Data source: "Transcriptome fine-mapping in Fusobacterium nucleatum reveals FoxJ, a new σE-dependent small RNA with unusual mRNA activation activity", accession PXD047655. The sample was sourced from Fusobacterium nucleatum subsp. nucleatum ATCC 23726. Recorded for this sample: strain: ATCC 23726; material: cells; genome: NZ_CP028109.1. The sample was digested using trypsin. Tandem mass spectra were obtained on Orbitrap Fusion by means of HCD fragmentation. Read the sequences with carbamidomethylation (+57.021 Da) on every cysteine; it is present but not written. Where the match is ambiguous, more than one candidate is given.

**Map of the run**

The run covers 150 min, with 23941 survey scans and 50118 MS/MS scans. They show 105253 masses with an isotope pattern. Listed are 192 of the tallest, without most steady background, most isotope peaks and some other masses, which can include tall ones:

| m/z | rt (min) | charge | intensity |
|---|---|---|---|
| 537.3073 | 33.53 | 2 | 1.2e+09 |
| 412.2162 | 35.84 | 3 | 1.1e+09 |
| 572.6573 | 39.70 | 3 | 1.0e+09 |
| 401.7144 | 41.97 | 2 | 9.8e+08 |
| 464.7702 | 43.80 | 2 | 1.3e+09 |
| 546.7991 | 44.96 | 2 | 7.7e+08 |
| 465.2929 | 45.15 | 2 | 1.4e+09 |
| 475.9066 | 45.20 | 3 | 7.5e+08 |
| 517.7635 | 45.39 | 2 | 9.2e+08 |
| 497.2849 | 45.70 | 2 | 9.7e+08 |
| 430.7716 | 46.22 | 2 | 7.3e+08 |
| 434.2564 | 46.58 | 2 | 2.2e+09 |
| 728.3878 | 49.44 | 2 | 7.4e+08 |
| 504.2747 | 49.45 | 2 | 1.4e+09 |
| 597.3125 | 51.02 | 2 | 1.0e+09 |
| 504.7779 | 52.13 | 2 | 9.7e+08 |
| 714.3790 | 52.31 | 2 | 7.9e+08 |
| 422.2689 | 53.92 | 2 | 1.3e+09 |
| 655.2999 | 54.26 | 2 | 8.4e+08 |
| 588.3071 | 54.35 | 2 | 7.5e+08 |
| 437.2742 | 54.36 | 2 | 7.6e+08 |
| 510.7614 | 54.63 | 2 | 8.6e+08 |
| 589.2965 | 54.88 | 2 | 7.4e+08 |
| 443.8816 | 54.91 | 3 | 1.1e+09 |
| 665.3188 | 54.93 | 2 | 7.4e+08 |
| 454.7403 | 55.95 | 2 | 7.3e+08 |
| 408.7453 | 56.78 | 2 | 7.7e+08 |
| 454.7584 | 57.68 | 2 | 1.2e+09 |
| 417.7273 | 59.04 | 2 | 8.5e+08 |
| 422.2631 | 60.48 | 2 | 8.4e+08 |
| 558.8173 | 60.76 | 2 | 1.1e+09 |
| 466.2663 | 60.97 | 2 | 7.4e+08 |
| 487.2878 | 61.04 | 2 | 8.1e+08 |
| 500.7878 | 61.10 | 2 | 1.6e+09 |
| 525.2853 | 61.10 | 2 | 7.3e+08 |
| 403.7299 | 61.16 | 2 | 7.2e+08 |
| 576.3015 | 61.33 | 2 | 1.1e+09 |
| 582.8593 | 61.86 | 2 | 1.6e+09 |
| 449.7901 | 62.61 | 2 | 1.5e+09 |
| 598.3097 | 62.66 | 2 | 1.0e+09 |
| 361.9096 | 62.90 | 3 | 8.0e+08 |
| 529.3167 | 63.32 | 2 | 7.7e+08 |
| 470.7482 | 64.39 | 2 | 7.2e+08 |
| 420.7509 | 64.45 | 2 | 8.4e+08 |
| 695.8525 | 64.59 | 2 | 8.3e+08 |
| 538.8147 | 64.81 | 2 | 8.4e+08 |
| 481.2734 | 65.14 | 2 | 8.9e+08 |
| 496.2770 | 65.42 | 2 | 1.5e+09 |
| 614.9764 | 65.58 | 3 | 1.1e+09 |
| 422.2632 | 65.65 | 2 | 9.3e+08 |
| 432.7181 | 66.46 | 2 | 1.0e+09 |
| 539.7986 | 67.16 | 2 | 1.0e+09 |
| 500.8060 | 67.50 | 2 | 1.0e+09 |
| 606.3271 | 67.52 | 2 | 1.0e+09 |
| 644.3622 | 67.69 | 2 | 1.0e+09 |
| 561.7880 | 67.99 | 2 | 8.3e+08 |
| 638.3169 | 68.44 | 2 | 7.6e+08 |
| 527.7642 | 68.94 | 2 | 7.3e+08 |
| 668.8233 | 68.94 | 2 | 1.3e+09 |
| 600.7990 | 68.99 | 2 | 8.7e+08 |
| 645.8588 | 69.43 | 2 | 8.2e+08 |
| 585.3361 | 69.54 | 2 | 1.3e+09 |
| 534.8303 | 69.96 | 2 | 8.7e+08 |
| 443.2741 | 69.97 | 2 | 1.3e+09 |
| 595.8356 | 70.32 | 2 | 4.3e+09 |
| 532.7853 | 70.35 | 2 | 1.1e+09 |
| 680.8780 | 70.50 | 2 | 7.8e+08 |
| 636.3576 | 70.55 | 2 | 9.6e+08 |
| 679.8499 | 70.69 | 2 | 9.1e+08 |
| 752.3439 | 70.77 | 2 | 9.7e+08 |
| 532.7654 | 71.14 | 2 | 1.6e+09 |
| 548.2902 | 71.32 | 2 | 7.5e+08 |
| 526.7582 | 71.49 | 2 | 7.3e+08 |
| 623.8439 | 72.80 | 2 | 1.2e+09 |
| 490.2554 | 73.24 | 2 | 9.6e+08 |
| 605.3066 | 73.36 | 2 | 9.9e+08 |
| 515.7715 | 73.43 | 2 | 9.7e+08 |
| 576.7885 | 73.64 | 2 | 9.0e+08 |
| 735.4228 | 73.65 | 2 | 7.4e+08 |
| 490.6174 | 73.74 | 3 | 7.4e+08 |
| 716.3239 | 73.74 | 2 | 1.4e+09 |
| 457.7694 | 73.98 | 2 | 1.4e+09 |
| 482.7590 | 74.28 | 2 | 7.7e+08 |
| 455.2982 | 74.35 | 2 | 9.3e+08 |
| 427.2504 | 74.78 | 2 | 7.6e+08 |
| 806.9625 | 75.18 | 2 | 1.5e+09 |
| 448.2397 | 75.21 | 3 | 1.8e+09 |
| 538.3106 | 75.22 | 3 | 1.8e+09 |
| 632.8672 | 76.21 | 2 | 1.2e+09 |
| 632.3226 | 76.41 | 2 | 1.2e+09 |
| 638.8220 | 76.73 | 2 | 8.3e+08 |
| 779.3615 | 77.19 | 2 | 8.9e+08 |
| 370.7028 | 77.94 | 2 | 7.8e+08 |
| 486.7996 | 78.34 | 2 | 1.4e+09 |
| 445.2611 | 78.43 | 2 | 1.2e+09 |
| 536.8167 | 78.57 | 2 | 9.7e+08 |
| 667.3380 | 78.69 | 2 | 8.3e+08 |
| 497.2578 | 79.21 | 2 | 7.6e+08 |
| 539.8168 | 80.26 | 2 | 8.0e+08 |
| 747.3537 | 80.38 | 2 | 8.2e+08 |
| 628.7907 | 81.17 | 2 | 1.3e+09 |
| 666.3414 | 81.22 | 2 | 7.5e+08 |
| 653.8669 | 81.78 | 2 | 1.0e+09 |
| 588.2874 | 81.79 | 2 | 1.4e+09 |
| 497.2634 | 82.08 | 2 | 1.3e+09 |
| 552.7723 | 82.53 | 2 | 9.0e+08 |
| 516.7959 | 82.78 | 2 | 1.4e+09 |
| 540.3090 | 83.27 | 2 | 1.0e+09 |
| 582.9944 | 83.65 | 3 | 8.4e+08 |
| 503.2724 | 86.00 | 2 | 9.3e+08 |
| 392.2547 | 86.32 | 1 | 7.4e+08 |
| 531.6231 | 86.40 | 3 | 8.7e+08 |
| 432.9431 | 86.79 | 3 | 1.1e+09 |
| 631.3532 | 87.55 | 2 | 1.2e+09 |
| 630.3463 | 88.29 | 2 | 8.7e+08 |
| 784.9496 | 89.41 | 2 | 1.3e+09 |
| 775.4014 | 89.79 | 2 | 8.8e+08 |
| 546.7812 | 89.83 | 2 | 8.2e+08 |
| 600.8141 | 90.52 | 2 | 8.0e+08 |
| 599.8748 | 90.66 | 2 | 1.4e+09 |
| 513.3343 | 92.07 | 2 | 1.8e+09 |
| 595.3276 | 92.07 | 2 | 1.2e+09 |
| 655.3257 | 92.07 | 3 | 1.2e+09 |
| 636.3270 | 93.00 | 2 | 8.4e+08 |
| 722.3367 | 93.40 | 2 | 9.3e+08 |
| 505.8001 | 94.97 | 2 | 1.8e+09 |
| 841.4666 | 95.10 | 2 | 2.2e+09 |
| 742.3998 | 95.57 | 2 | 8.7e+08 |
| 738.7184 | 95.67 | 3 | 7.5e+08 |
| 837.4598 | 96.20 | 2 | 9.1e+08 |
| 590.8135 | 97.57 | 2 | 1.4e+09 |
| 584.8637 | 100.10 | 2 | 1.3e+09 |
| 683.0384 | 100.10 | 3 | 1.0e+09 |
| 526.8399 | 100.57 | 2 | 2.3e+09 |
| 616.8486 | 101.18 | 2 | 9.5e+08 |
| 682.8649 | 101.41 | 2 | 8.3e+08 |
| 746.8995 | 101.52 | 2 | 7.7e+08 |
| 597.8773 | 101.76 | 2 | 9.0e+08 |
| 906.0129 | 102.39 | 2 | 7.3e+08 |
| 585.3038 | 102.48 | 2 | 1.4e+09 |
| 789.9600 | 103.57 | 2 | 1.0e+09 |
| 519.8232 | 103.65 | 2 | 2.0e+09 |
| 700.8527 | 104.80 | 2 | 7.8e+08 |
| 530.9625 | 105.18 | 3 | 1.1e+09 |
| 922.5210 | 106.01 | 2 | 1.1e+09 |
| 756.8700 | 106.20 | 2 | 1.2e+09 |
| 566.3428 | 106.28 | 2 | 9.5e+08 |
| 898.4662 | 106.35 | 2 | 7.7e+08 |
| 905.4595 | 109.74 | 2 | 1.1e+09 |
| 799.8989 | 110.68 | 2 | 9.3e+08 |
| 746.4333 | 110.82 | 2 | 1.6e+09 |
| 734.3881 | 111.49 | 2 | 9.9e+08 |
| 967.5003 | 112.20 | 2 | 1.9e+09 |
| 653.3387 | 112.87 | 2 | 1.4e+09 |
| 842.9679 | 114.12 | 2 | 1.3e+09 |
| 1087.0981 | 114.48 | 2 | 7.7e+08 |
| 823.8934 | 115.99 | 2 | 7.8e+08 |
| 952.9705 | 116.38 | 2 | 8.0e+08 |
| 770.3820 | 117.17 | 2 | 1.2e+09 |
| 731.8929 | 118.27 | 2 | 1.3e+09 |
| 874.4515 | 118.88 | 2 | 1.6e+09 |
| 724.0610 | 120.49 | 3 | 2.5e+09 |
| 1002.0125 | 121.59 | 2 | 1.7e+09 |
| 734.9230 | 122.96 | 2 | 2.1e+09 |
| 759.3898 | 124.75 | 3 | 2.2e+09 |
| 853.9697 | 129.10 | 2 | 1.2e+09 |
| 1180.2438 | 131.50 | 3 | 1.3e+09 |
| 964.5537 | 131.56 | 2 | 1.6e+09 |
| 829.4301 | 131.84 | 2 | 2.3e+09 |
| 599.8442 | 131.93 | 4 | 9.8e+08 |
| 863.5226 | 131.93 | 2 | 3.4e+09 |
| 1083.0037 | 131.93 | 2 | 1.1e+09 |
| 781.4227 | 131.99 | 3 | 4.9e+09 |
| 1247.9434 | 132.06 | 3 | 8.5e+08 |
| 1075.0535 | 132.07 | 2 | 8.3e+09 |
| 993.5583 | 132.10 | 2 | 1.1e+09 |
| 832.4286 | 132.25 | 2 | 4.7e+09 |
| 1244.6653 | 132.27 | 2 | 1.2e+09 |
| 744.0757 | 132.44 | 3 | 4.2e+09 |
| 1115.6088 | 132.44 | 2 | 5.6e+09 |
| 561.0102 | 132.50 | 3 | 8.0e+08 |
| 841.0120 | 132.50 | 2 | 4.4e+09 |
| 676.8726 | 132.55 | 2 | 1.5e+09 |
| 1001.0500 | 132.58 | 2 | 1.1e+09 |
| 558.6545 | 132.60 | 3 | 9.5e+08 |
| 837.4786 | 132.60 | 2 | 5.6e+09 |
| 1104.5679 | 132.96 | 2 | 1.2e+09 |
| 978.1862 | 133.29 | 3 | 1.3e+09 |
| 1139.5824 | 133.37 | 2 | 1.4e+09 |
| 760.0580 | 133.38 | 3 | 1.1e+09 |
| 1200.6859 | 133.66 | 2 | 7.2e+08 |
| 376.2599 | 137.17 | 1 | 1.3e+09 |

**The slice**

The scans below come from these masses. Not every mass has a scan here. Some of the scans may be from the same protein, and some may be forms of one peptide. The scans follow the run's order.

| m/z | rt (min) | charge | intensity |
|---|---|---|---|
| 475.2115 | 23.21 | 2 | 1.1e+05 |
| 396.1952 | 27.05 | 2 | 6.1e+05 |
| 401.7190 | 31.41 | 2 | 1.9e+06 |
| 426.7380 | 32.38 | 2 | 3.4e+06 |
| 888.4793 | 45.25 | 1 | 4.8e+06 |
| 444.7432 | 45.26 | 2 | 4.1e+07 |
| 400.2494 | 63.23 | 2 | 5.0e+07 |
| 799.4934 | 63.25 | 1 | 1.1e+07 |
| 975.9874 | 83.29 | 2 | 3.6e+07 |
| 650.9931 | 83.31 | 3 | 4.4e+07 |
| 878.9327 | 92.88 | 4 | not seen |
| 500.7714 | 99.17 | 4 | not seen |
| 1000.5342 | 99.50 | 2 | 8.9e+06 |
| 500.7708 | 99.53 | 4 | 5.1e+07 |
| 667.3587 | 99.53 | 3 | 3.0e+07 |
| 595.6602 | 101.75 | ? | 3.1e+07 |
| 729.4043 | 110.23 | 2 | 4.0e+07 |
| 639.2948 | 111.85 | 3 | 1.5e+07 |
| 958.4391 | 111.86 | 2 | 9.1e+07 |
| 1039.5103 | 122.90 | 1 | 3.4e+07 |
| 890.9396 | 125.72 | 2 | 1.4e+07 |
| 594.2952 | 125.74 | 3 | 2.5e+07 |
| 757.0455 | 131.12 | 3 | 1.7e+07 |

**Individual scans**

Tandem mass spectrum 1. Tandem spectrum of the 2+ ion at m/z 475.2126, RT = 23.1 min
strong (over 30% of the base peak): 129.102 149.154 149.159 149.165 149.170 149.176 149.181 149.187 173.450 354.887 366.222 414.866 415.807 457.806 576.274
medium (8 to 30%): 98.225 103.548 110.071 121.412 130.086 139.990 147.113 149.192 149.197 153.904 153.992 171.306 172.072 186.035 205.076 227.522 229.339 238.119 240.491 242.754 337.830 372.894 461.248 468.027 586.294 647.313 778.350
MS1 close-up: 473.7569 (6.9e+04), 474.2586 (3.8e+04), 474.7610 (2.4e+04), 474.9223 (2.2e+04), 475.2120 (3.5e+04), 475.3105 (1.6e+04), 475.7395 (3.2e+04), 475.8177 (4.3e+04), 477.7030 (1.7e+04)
Proposed sequence: GNMADTQGR (0.90)
Annotation:
ion	m/z
b(2)	172.07
y(4)	461.25
y(5)	576.27
y(6)	647.31
y(7)	778.35

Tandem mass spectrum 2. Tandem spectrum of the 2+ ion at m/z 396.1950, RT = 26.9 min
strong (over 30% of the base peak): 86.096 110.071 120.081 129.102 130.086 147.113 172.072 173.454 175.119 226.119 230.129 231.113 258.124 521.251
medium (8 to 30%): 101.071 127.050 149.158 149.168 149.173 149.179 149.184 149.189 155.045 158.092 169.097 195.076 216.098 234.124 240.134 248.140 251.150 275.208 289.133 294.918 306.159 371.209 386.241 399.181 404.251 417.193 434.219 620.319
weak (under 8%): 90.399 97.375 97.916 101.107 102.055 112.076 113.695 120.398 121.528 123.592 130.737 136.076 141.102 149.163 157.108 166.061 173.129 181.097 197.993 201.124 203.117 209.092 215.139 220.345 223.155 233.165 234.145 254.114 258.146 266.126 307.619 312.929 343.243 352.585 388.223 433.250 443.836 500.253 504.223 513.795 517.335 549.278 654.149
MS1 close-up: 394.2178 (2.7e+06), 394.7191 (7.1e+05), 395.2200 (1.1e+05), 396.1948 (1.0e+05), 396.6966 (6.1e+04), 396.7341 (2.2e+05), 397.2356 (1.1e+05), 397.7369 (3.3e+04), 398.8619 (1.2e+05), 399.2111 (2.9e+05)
Proposed sequence: GNVSQMR (0.99)
Annotation:
ion	m/z
imm(Q)	101.07
b(2)-17	155.05
y(1)-18	157.11
y(1)-17	158.09
b(2)	172.07
y(1)	175.12
b(3)-17	254.11
y(2)-17	289.13
y(2)	306.16
y(3)-17	417.19
y(3)	434.22
y(4)-17	504.22
y(4)	521.25
y(5)	620.32

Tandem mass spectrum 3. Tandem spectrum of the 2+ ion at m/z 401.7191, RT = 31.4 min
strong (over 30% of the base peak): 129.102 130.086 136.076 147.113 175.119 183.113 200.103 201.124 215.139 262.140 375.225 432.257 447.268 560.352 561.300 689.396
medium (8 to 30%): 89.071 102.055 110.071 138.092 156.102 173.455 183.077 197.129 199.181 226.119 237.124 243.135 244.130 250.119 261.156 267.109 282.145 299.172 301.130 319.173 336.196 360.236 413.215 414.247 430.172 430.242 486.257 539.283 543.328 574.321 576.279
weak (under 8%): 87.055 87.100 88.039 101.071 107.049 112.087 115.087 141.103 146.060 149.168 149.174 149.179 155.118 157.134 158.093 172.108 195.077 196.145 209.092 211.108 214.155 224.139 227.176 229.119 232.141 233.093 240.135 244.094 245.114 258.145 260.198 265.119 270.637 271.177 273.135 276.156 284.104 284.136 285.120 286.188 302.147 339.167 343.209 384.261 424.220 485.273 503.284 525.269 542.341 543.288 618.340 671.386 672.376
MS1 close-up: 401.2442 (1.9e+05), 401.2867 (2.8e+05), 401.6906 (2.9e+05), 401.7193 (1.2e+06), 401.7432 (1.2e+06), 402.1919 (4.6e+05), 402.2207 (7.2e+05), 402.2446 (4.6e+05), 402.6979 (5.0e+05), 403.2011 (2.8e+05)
Proposed sequence: EVAQIDK (0.85)
Annotation:
ion	m/z
imm(D)	88.04
imm(Q)	101.07
a(1)	102.06
y(1)-18	129.10
y(1)-17	130.09
y(1)	147.11
a(2)	201.12
b(2)-18	211.11
b(2)	229.12
y(2)-18	244.13
y(2)-17	245.11
y(2)	262.14
b(3)-18	282.15
int. VAQ	299.17
y(3)	375.23
y(4)-18	485.27
y(4)-17	486.26
y(4)	503.28
y(5)	574.32

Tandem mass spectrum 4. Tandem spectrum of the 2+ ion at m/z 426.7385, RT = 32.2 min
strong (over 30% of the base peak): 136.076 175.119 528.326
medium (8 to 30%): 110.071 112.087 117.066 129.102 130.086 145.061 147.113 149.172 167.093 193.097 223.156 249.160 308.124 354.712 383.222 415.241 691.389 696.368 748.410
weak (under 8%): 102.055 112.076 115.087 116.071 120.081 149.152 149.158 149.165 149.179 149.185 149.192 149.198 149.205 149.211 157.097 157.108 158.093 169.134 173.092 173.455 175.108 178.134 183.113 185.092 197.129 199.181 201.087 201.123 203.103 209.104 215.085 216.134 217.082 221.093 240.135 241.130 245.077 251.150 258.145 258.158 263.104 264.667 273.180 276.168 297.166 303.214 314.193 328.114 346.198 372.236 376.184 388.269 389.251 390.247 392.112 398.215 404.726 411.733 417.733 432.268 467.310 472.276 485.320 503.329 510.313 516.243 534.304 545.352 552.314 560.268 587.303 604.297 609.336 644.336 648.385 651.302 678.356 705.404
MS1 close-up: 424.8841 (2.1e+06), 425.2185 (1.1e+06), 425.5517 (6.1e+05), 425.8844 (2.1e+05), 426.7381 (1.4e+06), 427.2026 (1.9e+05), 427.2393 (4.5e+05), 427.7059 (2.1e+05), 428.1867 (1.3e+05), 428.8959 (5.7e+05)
Proposed sequence: SGYLTRR (0.98)
Annotation:
ion	m/z
imm(R-17)	112.09
a(2)	117.07
imm(Y)	136.08
b(2)	145.06
y(1)-18	157.11
y(1)-17	158.09
y(1)	175.12
int. GY-28	193.10
int. GY	221.09
int. TR	258.16
y(4)-17^2	264.67
y(4)^2	273.18
b(3)	308.12
y(2)-17	314.19
y(5)-17^2	346.20
y(5)^2	354.71
y(6)^2	383.22
y(3)-17	415.24
precursor-18^2	417.73
y(3)	432.27
y(4)-17	528.33
int. YLTR	534.30
y(4)	545.35
b(6)	678.36
y(5)-17	691.39
y(6)-17	748.41

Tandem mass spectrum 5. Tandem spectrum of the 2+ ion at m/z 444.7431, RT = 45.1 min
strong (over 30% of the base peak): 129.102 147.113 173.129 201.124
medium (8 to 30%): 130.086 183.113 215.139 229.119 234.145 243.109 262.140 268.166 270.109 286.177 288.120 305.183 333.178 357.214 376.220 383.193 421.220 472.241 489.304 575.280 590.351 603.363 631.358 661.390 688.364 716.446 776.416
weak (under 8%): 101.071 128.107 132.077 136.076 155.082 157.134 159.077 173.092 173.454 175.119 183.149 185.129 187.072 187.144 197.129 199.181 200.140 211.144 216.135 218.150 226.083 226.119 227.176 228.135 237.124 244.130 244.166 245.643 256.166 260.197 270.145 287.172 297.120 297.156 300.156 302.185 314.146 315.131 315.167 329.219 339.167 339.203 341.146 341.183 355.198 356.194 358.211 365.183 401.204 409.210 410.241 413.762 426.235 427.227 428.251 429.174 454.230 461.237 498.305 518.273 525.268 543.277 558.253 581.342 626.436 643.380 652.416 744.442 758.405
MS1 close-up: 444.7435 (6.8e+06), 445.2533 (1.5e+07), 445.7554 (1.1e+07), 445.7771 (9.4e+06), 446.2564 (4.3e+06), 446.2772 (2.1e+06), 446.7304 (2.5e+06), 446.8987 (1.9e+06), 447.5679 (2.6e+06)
Proposed sequence: SLLNQADK (0.99)
Annotation:
ion	m/z
imm(Q)	101.07
y(1)-18	129.10
y(1)-17	130.09
y(1)	147.11
a(2)	173.13
b(2)-18	183.11
b(2)	201.12
y(2)-18	244.13
y(2)	262.14
int. NQA	314.15
int. QAD	315.13
y(3)-18	315.17
y(3)	333.18
int. LNQ	356.19
b(4)-18	410.24
b(4)	428.25
int. NQAD	429.17
y(4)	461.24
y(5)-17	558.25
y(5)	575.28
y(6)	688.36

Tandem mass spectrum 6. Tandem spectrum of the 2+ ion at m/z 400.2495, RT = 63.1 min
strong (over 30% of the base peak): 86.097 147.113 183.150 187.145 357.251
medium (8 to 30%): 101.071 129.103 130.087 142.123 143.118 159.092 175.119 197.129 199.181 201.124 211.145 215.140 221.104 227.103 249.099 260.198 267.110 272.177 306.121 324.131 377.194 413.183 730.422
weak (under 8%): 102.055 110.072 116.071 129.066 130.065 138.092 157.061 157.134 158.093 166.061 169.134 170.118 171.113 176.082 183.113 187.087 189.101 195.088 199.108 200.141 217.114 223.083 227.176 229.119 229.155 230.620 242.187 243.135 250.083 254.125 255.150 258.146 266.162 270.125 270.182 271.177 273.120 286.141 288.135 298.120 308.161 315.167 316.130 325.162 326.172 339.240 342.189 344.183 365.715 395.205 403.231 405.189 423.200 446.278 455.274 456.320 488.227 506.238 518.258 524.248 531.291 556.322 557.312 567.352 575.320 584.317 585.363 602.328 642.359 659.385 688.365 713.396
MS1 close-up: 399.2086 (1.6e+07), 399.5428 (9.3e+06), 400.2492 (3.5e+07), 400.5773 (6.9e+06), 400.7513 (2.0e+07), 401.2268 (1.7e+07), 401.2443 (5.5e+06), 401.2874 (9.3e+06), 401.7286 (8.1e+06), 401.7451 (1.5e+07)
Proposed sequence: TIEVPIK (0.99)
Annotation:
ion	m/z
imm(L/I)	86.10
imm(E)	102.06
y(1)-18	129.10
y(1)-17	130.09
y(1)	147.11
int. PI-28	183.15
a(2)	187.15
b(2)-18	197.13
int. EV-28	201.12
int. PI	211.15
b(2)	215.14
int. EV	229.12
y(2)-18	242.19
int. IE	243.14
y(2)	260.20
b(3)-18	326.17
y(3)-18	339.24
b(3)	344.18
y(3)	357.25
y(4)	456.32
y(5)-18	567.35
y(5)	585.36
Looks chimeric with: EHGVTPEWIK, 3+, precursor 399.21. Ions: b(2) 267.11, b(3) 324.13, b(4) 423.20, y(3) 446.28, b(5) 524.25, y(4) 575.32

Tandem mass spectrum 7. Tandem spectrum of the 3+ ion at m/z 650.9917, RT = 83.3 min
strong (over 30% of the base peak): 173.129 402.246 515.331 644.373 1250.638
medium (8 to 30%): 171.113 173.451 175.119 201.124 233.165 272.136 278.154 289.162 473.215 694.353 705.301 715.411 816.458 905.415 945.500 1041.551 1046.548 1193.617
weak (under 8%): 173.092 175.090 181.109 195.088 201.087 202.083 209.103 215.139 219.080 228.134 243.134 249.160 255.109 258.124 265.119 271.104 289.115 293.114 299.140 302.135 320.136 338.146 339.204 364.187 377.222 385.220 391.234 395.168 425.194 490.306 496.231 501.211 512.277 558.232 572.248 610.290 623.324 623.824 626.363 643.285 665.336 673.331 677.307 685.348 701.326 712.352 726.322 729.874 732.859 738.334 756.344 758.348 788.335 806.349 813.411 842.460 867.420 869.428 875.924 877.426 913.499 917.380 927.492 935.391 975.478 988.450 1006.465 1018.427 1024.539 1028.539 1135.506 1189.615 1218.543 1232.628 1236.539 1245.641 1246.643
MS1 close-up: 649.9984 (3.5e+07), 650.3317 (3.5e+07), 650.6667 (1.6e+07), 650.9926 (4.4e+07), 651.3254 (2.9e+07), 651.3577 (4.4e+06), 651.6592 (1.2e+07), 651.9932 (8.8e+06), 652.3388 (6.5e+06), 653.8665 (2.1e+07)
Proposed sequence: SLYEAHGFTETAELINR (0.99)
Annotation:
ion	m/z
int. TA	173.09
a(2)	173.13
y(1)	175.12
int. AH-28	181.11
int. HG	195.09
int. EA	201.09
b(2)	201.12
int. AH	209.10
int. EL-28	215.14
int. IN	228.13
int. EL	243.13
int. YE-28	265.12
y(2)-17	272.14
y(2)	289.16
int. YE	293.11
int. ETA	302.14
int. EAH-18	320.14
int. EAH	338.15
b(3)	364.19
y(3)-17	385.22
int. EAHG	395.17
y(3)	402.25
int. YEAH	501.21
y(4)	515.33
y(5)-18	626.36
y(5)	644.37
a(6)	673.33
y(12)-18^2	685.35
y(12)^2	694.35
b(6)	701.33
y(6)	715.41
y(13)^2	729.87
b(7)	758.35
y(7)	816.46
y(15)^2	875.92
a(8)	877.43
b(8)	905.42
y(8)-18	927.49
y(8)	945.50
b(9)-18	988.45
b(9)	1006.47
y(9)-18	1028.54
y(9)	1046.55
b(10)	1135.51
y(10)	1193.62
b(11)-18	1218.54
y(11)-18	1232.63
y(11)	1250.64
Looks chimeric with: VAMSNSLGFGGHNSVIVMK, 3+, precursor 650.00. Ions: b(2) 171.11, y(2) 278.15, y(3) 377.22, y(4) 490.31, y(10) 1041.55, y(12) 1245.64

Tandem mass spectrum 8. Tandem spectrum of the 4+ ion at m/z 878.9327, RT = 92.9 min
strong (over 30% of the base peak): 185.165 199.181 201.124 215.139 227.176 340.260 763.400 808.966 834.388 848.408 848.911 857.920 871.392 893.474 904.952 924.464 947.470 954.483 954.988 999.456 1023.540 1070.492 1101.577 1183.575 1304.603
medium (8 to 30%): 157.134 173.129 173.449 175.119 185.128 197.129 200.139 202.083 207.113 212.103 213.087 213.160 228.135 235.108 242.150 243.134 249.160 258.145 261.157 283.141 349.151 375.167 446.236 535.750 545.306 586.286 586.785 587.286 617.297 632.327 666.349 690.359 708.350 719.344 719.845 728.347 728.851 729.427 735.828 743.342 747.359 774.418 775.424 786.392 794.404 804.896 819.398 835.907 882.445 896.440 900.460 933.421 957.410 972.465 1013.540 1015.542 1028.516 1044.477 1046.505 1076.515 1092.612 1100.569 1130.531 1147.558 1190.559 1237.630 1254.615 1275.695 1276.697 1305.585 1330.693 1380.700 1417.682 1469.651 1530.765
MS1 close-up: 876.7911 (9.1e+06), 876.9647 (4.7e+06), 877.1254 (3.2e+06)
Proposed sequence: LVDISHEVIVNEEDCHTHEGIEVEALVGANGK (0.60)
Annotation:
ion	m/z
a(2)	185.17
b(2)	213.16
y(5)	446.24
y(6)	545.31
b(12)-17^2	666.35
y(8)	729.43
b(7)	794.40
b(8)	893.47
b(12)-18	1330.69
Looks chimeric with: LSFEEHQQALANSFVISNDAAHSIHPNYLEK, 4+, precursor 878.18. Ions: b(2) 201.12, b(6) 743.34, y(6) 763.40, b(7) 871.39, y(7) 900.46, b(8) 999.46, y(8) 1013.54, b(9) 1070.49, y(9) 1100.57, b(10) 1183.58, y(10) 1237.63, b(11) 1254.62

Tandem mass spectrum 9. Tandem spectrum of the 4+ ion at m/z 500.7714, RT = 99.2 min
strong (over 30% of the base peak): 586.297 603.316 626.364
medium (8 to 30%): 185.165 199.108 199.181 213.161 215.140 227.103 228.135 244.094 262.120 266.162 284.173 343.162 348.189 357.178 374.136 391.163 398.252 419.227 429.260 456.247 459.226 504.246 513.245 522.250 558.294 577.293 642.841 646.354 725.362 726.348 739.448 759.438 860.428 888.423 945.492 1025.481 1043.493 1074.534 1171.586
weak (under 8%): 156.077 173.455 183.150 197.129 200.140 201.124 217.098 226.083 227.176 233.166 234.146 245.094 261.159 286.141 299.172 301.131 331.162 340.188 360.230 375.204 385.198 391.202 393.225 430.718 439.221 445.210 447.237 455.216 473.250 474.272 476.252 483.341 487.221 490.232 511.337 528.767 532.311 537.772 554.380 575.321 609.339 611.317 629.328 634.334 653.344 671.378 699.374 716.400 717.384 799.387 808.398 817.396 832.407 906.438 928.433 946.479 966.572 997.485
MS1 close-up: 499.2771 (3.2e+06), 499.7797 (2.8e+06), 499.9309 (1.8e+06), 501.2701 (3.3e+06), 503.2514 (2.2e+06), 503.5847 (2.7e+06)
Proposed sequence: VLFNEILPEIDRNYHK (0.99)
Annotation:
ion	m/z
a(2)	185.17
b(2)	213.16
y(2)-18	266.16
y(2)	284.17
int. LPE	340.19
int. NEI	357.18
b(3)	360.23
int. LFN	375.20
int. FNE	391.16
y(9)^3	391.20
y(3)	447.24
int. PEID	455.22
y(7)^2	473.25
b(4)	474.27
int. LFNE	504.25
y(8)-18^2	528.77
y(8)^2	537.77
a(5)	575.32
y(9)-18^2	577.29
y(9)^2	586.30
b(5)	603.32
int. PEIDR	611.32
y(15)^3	634.33
y(10)^2	642.84
b(6)	716.40
y(5)	717.38
int. PEIDRN	725.36
y(6)	832.41
y(7)	945.49
y(8)	1074.53
y(9)	1171.59

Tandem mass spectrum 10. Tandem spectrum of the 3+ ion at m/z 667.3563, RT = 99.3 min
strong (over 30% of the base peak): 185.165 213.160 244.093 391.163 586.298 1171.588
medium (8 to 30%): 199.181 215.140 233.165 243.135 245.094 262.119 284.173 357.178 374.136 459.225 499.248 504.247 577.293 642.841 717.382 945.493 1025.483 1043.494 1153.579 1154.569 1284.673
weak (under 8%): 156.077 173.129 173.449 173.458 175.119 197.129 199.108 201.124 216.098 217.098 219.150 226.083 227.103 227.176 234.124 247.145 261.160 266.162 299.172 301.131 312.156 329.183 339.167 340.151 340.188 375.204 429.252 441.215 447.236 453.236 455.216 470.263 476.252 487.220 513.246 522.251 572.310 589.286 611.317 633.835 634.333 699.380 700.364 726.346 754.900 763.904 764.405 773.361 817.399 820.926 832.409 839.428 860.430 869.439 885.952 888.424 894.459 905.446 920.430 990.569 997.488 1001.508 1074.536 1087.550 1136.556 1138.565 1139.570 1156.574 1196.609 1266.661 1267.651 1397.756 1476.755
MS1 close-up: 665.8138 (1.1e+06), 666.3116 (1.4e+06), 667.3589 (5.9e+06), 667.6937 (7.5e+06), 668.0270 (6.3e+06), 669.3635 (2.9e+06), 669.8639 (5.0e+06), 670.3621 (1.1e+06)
The same neutral mass as scan 9, at another charge and at about the same time. Shared peaks include scan 9's y(3), y(5), y(6), y(7), y(8), y(9), y(9)^2 and y(10)^2.
Proposed sequence: VLFNEILPEIDRNYHK (0.99)
Annotation:
ion	m/z
a(2)	185.17
int. PE-28	199.11
int. IL-28	199.18
b(2)	213.16
int. EI-28	215.14
int. NE-28	216.10
int. NE-18	226.08
int. PE	227.10
int. IL	227.18
int. LF-28	233.17
int. FN-28	234.12
int. EI	243.14
int. NE	244.09
int. LF	261.16
int. FN	262.12
y(2)-18	266.16
y(2)	284.17
int. YH	301.13
int. NEI-18	339.17
int. LPE	340.19
int. NEI	357.18
int. LFN	375.20
int. FNE	391.16
y(3)	447.24
int. PEID	455.22
int. NEIL	470.26
int. LFNE	504.25
y(9)-18^2	577.29
y(9)^2	586.30
int. PEIDR	611.32
y(10)-18^2	633.84
y(10)-17^2	634.33
y(10)^2	642.84
y(11)^2	699.38
y(5)	717.38
y(12)-18^2	754.90
y(12)^2	763.90
y(12)^2 13C	764.41
y(13)^2	820.93
y(6)	832.41
y(14)-17^2	885.95
y(14)^2	894.46
y(7)	945.49
y(8)	1074.54
y(9)-18	1153.58
y(9)-17	1154.57
y(9)	1171.59
b(11)-17	1266.66
y(10)-17	1267.65
y(10)	1284.67
y(11)	1397.76

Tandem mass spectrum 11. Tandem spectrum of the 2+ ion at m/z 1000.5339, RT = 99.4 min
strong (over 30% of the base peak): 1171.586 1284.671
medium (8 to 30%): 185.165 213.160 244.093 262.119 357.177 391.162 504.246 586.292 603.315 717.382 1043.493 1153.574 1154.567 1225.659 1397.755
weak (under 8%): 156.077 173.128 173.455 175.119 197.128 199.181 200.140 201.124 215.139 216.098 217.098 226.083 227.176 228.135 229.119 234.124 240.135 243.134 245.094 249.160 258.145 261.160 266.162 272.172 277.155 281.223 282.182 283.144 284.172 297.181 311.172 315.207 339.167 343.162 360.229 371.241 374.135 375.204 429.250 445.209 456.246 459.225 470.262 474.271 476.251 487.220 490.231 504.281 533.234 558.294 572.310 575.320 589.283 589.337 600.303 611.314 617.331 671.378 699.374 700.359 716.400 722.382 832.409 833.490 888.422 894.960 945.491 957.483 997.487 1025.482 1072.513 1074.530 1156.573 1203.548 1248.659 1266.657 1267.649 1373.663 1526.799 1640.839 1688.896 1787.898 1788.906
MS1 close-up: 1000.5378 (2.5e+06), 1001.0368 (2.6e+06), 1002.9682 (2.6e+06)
Same neutral mass as scan 9, at another charge and at about the same time. The peaks in common include scan 9's b(6), y(2), y(5), y(6), y(7), y(8), y(9) and y(9)^2.
Proposed sequence: VLFNEILPEIDRNYHK (0.99)
Annotation:
ion	m/z
a(2)	185.17
int. IL-28	199.18
int. ID-28	201.12
b(2)	213.16
int. EI-28	215.14
int. NE-28	216.10
int. NE-18	226.08
int. IL	227.18
int. ID	229.12
int. FN-28	234.12
int. EI	243.13
int. NE	244.09
int. LF	261.16
int. FN	262.12
y(2)-18	266.16
y(2)	284.17
int. NEI-18	339.17
int. NEI	357.18
b(3)	360.23
int. LFN	375.20
int. FNE	391.16
int. NEIL	470.26
b(4)	474.27
int. LFNE	504.25
a(5)	575.32
y(9)^2	586.29
b(5)	603.32
int. PEIDR	611.31
y(11)^2	699.37
y(5)-17	700.36
b(6)	716.40
y(5)	717.38
y(6)	832.41
y(7)	945.49
y(8)	1074.53
y(9)-18	1153.57
y(9)-17	1154.57
y(9)	1171.59
b(11)-17	1266.66
y(10)-17	1267.65
y(10)	1284.67
y(11)	1397.76
y(12)	1526.80
y(13)	1640.84
y(14)	1787.90
y(14) 13C	1788.91

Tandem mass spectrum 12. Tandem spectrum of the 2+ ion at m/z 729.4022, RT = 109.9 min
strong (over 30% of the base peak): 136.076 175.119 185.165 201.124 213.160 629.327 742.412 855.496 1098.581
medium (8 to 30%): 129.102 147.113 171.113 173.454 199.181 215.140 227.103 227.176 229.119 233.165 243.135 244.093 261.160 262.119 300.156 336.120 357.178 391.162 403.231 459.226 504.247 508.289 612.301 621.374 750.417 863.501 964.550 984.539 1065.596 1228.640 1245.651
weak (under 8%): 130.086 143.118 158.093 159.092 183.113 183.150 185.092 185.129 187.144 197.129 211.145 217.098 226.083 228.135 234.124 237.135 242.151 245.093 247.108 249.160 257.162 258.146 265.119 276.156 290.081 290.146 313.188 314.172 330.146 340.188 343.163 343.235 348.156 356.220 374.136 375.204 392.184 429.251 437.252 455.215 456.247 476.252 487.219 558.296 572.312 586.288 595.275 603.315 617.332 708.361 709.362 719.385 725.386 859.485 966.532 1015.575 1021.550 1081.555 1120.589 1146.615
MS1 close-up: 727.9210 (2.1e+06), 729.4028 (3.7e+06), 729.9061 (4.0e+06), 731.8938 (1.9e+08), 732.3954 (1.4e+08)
Compared with scan 10, this peptide measures about 542.26 Da lighter. Shared peaks include scan 10's b(2). Moved by the same mass: scan 10's y(5) to 175.12 (y(1) here), y(6) to 290.15 (y(2) here), y(7) to 403.23 (y(3) here), y(9) to 629.33 (y(5) here), y(10) to 742.41 (y(6) here).
Proposed sequence: VLFNEILPEIDR (0.99)
Annotation:
ion	m/z
y(1)-17	158.09
y(1)	175.12
int. LP-28	183.15
a(2)	185.17
int. IL-28	199.18
int. ID-28	201.12
int. LP	211.15
b(2)	213.16
int. EI-28	215.14
int. NE-18	226.08
int. PE	227.10
int. IL	227.18
int. ID	229.12
int. LF-28	233.17
int. FN-28	234.12
int. EI	243.14
int. NE	244.09
int. LF	261.16
int. FN	262.12
y(2)	290.15
int. LPE	340.19
int. EIL	356.22
int. NEI	357.18
int. LFN	375.20
int. FNE	391.16
y(3)	403.23
int. PEID	455.22
int. LFNE	504.25
b(5)-17	586.29
b(5)	603.32
y(5)-17	612.30
y(5)	629.33
y(6)-17	725.39
y(6)	742.41
y(7)	855.50
y(8)-18	966.53
y(8)	984.54
y(9)-17	1081.56
y(9)	1098.58
y(10)	1245.65

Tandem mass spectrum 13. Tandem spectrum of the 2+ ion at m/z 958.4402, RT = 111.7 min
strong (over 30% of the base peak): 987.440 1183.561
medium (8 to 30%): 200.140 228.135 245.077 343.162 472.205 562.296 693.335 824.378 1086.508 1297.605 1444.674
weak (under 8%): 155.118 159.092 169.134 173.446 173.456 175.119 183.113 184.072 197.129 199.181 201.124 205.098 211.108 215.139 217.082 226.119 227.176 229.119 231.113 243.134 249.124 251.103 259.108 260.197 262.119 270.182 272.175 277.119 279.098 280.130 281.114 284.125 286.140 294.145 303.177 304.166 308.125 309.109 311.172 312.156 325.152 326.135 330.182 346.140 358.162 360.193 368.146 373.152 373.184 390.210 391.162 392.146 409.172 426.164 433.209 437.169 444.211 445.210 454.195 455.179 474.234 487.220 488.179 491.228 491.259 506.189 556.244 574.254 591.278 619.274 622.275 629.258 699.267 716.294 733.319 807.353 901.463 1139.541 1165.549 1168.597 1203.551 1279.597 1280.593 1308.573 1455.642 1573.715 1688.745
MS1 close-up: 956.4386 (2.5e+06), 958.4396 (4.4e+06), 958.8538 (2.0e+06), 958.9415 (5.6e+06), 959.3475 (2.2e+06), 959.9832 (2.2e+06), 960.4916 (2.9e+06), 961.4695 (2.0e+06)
Proposed sequence: NLDEFNPVYMMATSGAR (0.99)
Annotation:
ion	m/z
int. PV-28	169.13
y(1)	175.12
int. PV	197.13
a(2)	200.14
int. LD-28	201.12
b(2)-17	211.11
int. DE-28	217.08
b(2)	228.14
int. LD	229.12
int. DE	245.08
int. EF-28	249.12
int. EF-18	259.11
int. FN	262.12
int. EF	277.12
y(3)	303.18
int. NPV	311.17
b(3)-18	325.15
b(3)-17	326.14
b(3)	343.16
int. LDE	358.16
int. PVY	360.19
int. EFN-18	373.15
y(4)-17	373.18
y(4)	390.21
int. EFN	391.16
int. DEF	392.15
a(4)	444.21
b(4)-18	454.20
b(4)-17	455.18
b(4)	472.21
y(5)-17	474.23
y(5)	491.26
int. DEFN	506.19
y(6)	562.30
a(5)	591.28
b(5)	619.27
int. PVYMM	622.28
y(7)	693.34
b(6)-17	716.29
b(6)	733.32
y(8)-17	807.35
y(8)	824.38
y(9)	987.44
y(10)	1086.51
y(11)-18	1165.55
y(11)	1183.56
y(12)-18	1279.60
y(12)-18 13C	1280.59
y(12)	1297.61
y(13)	1444.67
y(14)	1573.72
y(15)	1688.75

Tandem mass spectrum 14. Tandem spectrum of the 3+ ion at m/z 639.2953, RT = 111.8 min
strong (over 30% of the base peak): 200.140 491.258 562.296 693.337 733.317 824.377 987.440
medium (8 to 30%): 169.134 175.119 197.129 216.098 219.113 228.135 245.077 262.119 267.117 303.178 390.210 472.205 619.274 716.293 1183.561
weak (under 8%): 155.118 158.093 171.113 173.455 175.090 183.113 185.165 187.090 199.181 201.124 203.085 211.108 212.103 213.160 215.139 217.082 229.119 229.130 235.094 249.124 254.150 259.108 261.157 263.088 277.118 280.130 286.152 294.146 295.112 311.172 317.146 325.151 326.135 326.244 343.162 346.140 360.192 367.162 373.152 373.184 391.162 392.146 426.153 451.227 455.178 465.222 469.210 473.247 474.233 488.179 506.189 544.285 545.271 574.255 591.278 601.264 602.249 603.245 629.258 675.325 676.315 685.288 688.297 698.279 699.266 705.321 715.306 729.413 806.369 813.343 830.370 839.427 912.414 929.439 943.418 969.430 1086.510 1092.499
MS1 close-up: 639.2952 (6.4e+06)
Same neutral mass as scan 13, in a different charge state and at about the same time. The peaks in common include scan 13's y(4), y(5), y(6), y(7), y(8), y(9), y(10) and y(11).
Proposed sequence: NLDEFNPVYMMATSGAR (0.99)
Annotation:
ion	m/z
y(1)-17	158.09
int. PV-28	169.13
int. MA-28	175.09
y(1)	175.12
int. PV	197.13
a(2)	200.14
int. LD-28	201.12
int. MA	203.09
b(2)-17	211.11
int. NP	212.10
int. SGA	216.10
int. DE-28	217.08
b(2)	228.14
int. LD	229.12
y(2)-17	229.13
int. MM-28	235.09
int. DE	245.08
int. EF-28	249.12
int. EF-18	259.11
int. FN	262.12
int. MM	263.09
int. YM-28	267.12
int. EF	277.12
y(3)-17	286.15
int. YM	295.11
y(3)	303.18
int. NPV	311.17
int. ATSG	317.15
b(3)-18	325.15
b(3)-17	326.14
b(3)	343.16
int. PVY	360.19
int. EFN-18	373.15
y(4)-17	373.18
y(4)	390.21
int. EFN	391.16
int. DEF	392.15
int. YMM	426.15
b(4)-17	455.18
b(4)	472.21
y(5)-18	473.25
y(5)-17	474.23
y(5)	491.26
int. DEFN	506.19
y(6)-18	544.29
y(6)-17	545.27
y(6)	562.30
a(5)	591.28
b(5)-18	601.26
b(5)-17	602.25
b(5)	619.27
y(7)-18	675.33
y(7)-17	676.32
y(7)	693.34
a(6)	705.32
b(6)-18	715.31
b(6)-17	716.29
b(6)	733.32
y(8)-18	806.37
b(7)-17	813.34
y(8)	824.38
b(7)	830.37
b(8)-17	912.41
b(8)	929.44
y(9)-18	969.43
y(9)	987.44
y(10)	1086.51
b(9)	1092.50
y(11)	1183.56

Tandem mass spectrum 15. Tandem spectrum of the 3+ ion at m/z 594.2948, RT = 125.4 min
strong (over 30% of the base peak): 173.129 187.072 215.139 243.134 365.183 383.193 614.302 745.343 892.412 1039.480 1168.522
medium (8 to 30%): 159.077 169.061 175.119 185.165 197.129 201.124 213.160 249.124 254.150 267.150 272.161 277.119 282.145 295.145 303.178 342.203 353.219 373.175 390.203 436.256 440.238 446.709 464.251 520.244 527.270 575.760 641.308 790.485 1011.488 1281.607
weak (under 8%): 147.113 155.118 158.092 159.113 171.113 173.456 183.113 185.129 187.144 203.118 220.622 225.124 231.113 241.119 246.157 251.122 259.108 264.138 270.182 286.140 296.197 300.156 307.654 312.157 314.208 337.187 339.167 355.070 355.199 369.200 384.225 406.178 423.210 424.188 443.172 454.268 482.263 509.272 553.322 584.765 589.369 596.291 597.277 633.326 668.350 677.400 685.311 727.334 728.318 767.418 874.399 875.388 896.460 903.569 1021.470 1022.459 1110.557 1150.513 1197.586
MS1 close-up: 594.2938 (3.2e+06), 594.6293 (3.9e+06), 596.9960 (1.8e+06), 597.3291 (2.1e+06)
Proposed sequence: EGLTVLEFFMSSHGAR (0.99)
Annotation:
ion	m/z
y(1)-17	158.09
a(2)	159.08
b(2)-18	169.06
int. GL	171.11
int. TV-28	173.13
y(1)	175.12
int. TV-18	183.11
int. VL-28	185.17
b(2)	187.07
int. LT-28	187.14
int. LT-18	197.13
int. TV	201.12
int. VL	213.16
int. LT	215.14
y(4)^2	220.62
int. LE-18	225.12
int. LE	243.13
y(2)	246.16
int. EF-28	249.12
int. EF-18	259.11
y(5)^2	264.14
int. FF-28	267.15
a(3)	272.16
int. EF	277.12
b(3)-18	282.15
int. FF	295.15
int. LTV-18	296.20
b(3)	300.16
y(3)	303.18
y(6)^2	307.65
int. LTV	314.21
int. VLE	342.20
y(7)^2	373.18
b(4)-18	383.19
int. LEF	390.20
int. EFF-18	406.18
y(4)-17	423.21
int. EFF	424.19
y(4)	440.24
int. MSSH	443.17
y(8)^2	446.71
b(5)-18	482.26
y(9)^2	520.24
y(5)	527.27
y(10)-18^2	575.76
y(10)^2	584.77
y(6)-18	596.29
y(6)-17	597.28
y(6)	614.30
y(11)^2	641.31
y(7)-18	727.33
y(7)-17	728.32
y(7)	745.34
y(8)-18	874.40
y(8)-17	875.39
y(8)	892.41
y(9)-18	1021.47
y(9)-17	1022.46
y(9)	1039.48
y(10)-18	1150.51
y(10)	1168.52
y(11)	1281.61

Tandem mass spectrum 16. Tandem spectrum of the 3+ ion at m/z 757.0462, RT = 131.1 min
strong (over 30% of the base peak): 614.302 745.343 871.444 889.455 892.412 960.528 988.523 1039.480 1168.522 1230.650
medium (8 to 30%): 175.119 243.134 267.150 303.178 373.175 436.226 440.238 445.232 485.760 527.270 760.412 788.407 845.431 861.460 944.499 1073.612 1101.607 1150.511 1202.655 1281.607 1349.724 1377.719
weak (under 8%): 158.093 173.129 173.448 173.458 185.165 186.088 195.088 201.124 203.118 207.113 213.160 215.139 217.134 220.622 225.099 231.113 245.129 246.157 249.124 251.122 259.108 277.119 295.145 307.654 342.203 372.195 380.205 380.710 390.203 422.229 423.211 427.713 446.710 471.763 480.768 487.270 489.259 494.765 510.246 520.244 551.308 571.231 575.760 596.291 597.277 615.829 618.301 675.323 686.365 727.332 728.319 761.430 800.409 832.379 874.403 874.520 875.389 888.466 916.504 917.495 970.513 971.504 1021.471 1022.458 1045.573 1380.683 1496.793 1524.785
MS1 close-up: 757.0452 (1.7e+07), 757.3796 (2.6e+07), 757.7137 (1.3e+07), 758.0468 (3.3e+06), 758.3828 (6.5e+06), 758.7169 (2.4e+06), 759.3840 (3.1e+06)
Compared with scan 15, this peptide measures about 488.25 Da heavier. The peaks in common include scan 15's y(7), y(7)^2, y(8), y(8)^2, y(9), y(9)^2, y(10) and y(11). Shifted by that mass: scan 15's b(2) to 675.32 (b(6) here), b(3) to 788.41 (b(7) here).
Proposed sequence: ANFREGLTVLEFFMSSHGAR (0.99)
Annotation:
ion	m/z
a(2)	158.09
int. TV-28	173.13
y(1)	175.12
int. VL-28	185.17
b(2)	186.09
int. HG	195.09
int. TV	201.12
int. VL	213.16
int. LT	215.14
y(4)^2	220.62
int. SH	225.10
int. LE	243.13
b(4)^2	245.13
y(2)	246.16
int. EF-28	249.12
int. EF-18	259.11
int. FF-28	267.15
int. EF	277.12
int. FF	295.15
y(3)	303.18
y(6)^2	307.65
int. VLE	342.20
int. LEF-18	372.20
y(7)^2	373.18
int. LEF	390.20
y(4)-18	422.23
y(4)-17	423.21
b(8)-18^2	436.23
y(4)	440.24
b(8)^2	445.23
y(8)^2	446.71
b(9)-18^2	485.76
b(4)	489.26
b(9)^2	494.77
y(5)-17	510.25
y(9)^2	520.24
y(5)	527.27
b(10)^2	551.31
y(10)-18^2	575.76
y(6)-18	596.29
y(6)-17	597.28
y(6)	614.30
b(11)^2	615.83
b(5)	618.30
b(6)	675.32
y(7)-18	727.33
y(7)-17	728.32
y(7)	745.34
a(7)	760.41
b(7)	788.41
a(8)	861.46
b(8)-18	871.44
y(8)-18	874.40
y(8)-17	875.39
b(8)	889.46
y(8)	892.41
a(9)	960.53
b(9)-18	970.51
b(9)-17	971.50
b(9)	988.52
y(9)-18	1021.47
y(9)-17	1022.46
y(9)	1039.48
a(10)	1073.61
b(10)	1101.61
y(10)-18	1150.51
y(10)	1168.52
a(11)	1202.66
b(11)	1230.65
y(11)	1281.61
a(12)	1349.72
b(12)	1377.72
y(12)	1380.68
a(13)	1496.79
b(13)	1524.79

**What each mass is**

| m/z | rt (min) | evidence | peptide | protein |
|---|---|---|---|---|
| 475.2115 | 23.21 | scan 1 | GNMADTQGR | rpoC |
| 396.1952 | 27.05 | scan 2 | GNVSQMR | rpoC |
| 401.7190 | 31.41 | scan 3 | EVAQIDK | rpoC |
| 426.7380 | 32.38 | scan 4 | SGYLTRR | rpoC |
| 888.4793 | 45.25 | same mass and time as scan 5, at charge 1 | SLLNQADK | rpoC |
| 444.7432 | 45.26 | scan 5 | SLLNQADK | rpoC |
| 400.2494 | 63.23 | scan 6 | TIEVPIK | rpoC |
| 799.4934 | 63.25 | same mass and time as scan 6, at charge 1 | TIEVPIK | rpoC |
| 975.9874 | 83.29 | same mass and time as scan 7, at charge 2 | SLYEAHGFTETAELINR | rpoC |
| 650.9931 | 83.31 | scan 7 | SLYEAHGFTETAELINR | rpoC |
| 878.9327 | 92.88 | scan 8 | LVDISHEVIVNEEDCHTHEGIEVEALVGANGK (uncertain) | rpoC, if the peptide is right |
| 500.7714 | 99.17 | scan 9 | VLFNEILPEIDRNYHK | rpoC |
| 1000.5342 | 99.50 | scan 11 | VLFNEILPEIDRNYHK | rpoC |
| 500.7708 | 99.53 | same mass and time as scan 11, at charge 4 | VLFNEILPEIDRNYHK | rpoC |
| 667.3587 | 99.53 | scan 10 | VLFNEILPEIDRNYHK | rpoC |
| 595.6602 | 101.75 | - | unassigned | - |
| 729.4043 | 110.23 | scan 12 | VLFNEILPEIDR | rpoC |
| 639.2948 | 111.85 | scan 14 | NLDEFNPVYMMATSGAR | rpoC |
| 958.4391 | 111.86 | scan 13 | NLDEFNPVYMMATSGAR | rpoC |
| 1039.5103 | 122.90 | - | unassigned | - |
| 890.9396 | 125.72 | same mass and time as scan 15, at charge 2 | EGLTVLEFFMSSHGAR | rpoC |
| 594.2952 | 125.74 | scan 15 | EGLTVLEFFMSSHGAR | rpoC |
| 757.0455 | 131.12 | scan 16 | ANFREGLTVLEFFMSSHGAR | rpoC |

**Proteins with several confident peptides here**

- Scans 1, 2, 3, 4, 5, 6, 7, 9, 10, 11, 12, 13, 14, 15 and 16: 12 peptides of DNA-directed RNA polymerase subunit beta' (rpoC, Q8RHI7). These scans cover residues 553-568, 581-597, 626-640, 674-697, 704-739 and 752-758 of its 1319 residues. Scan 8 may belong here too.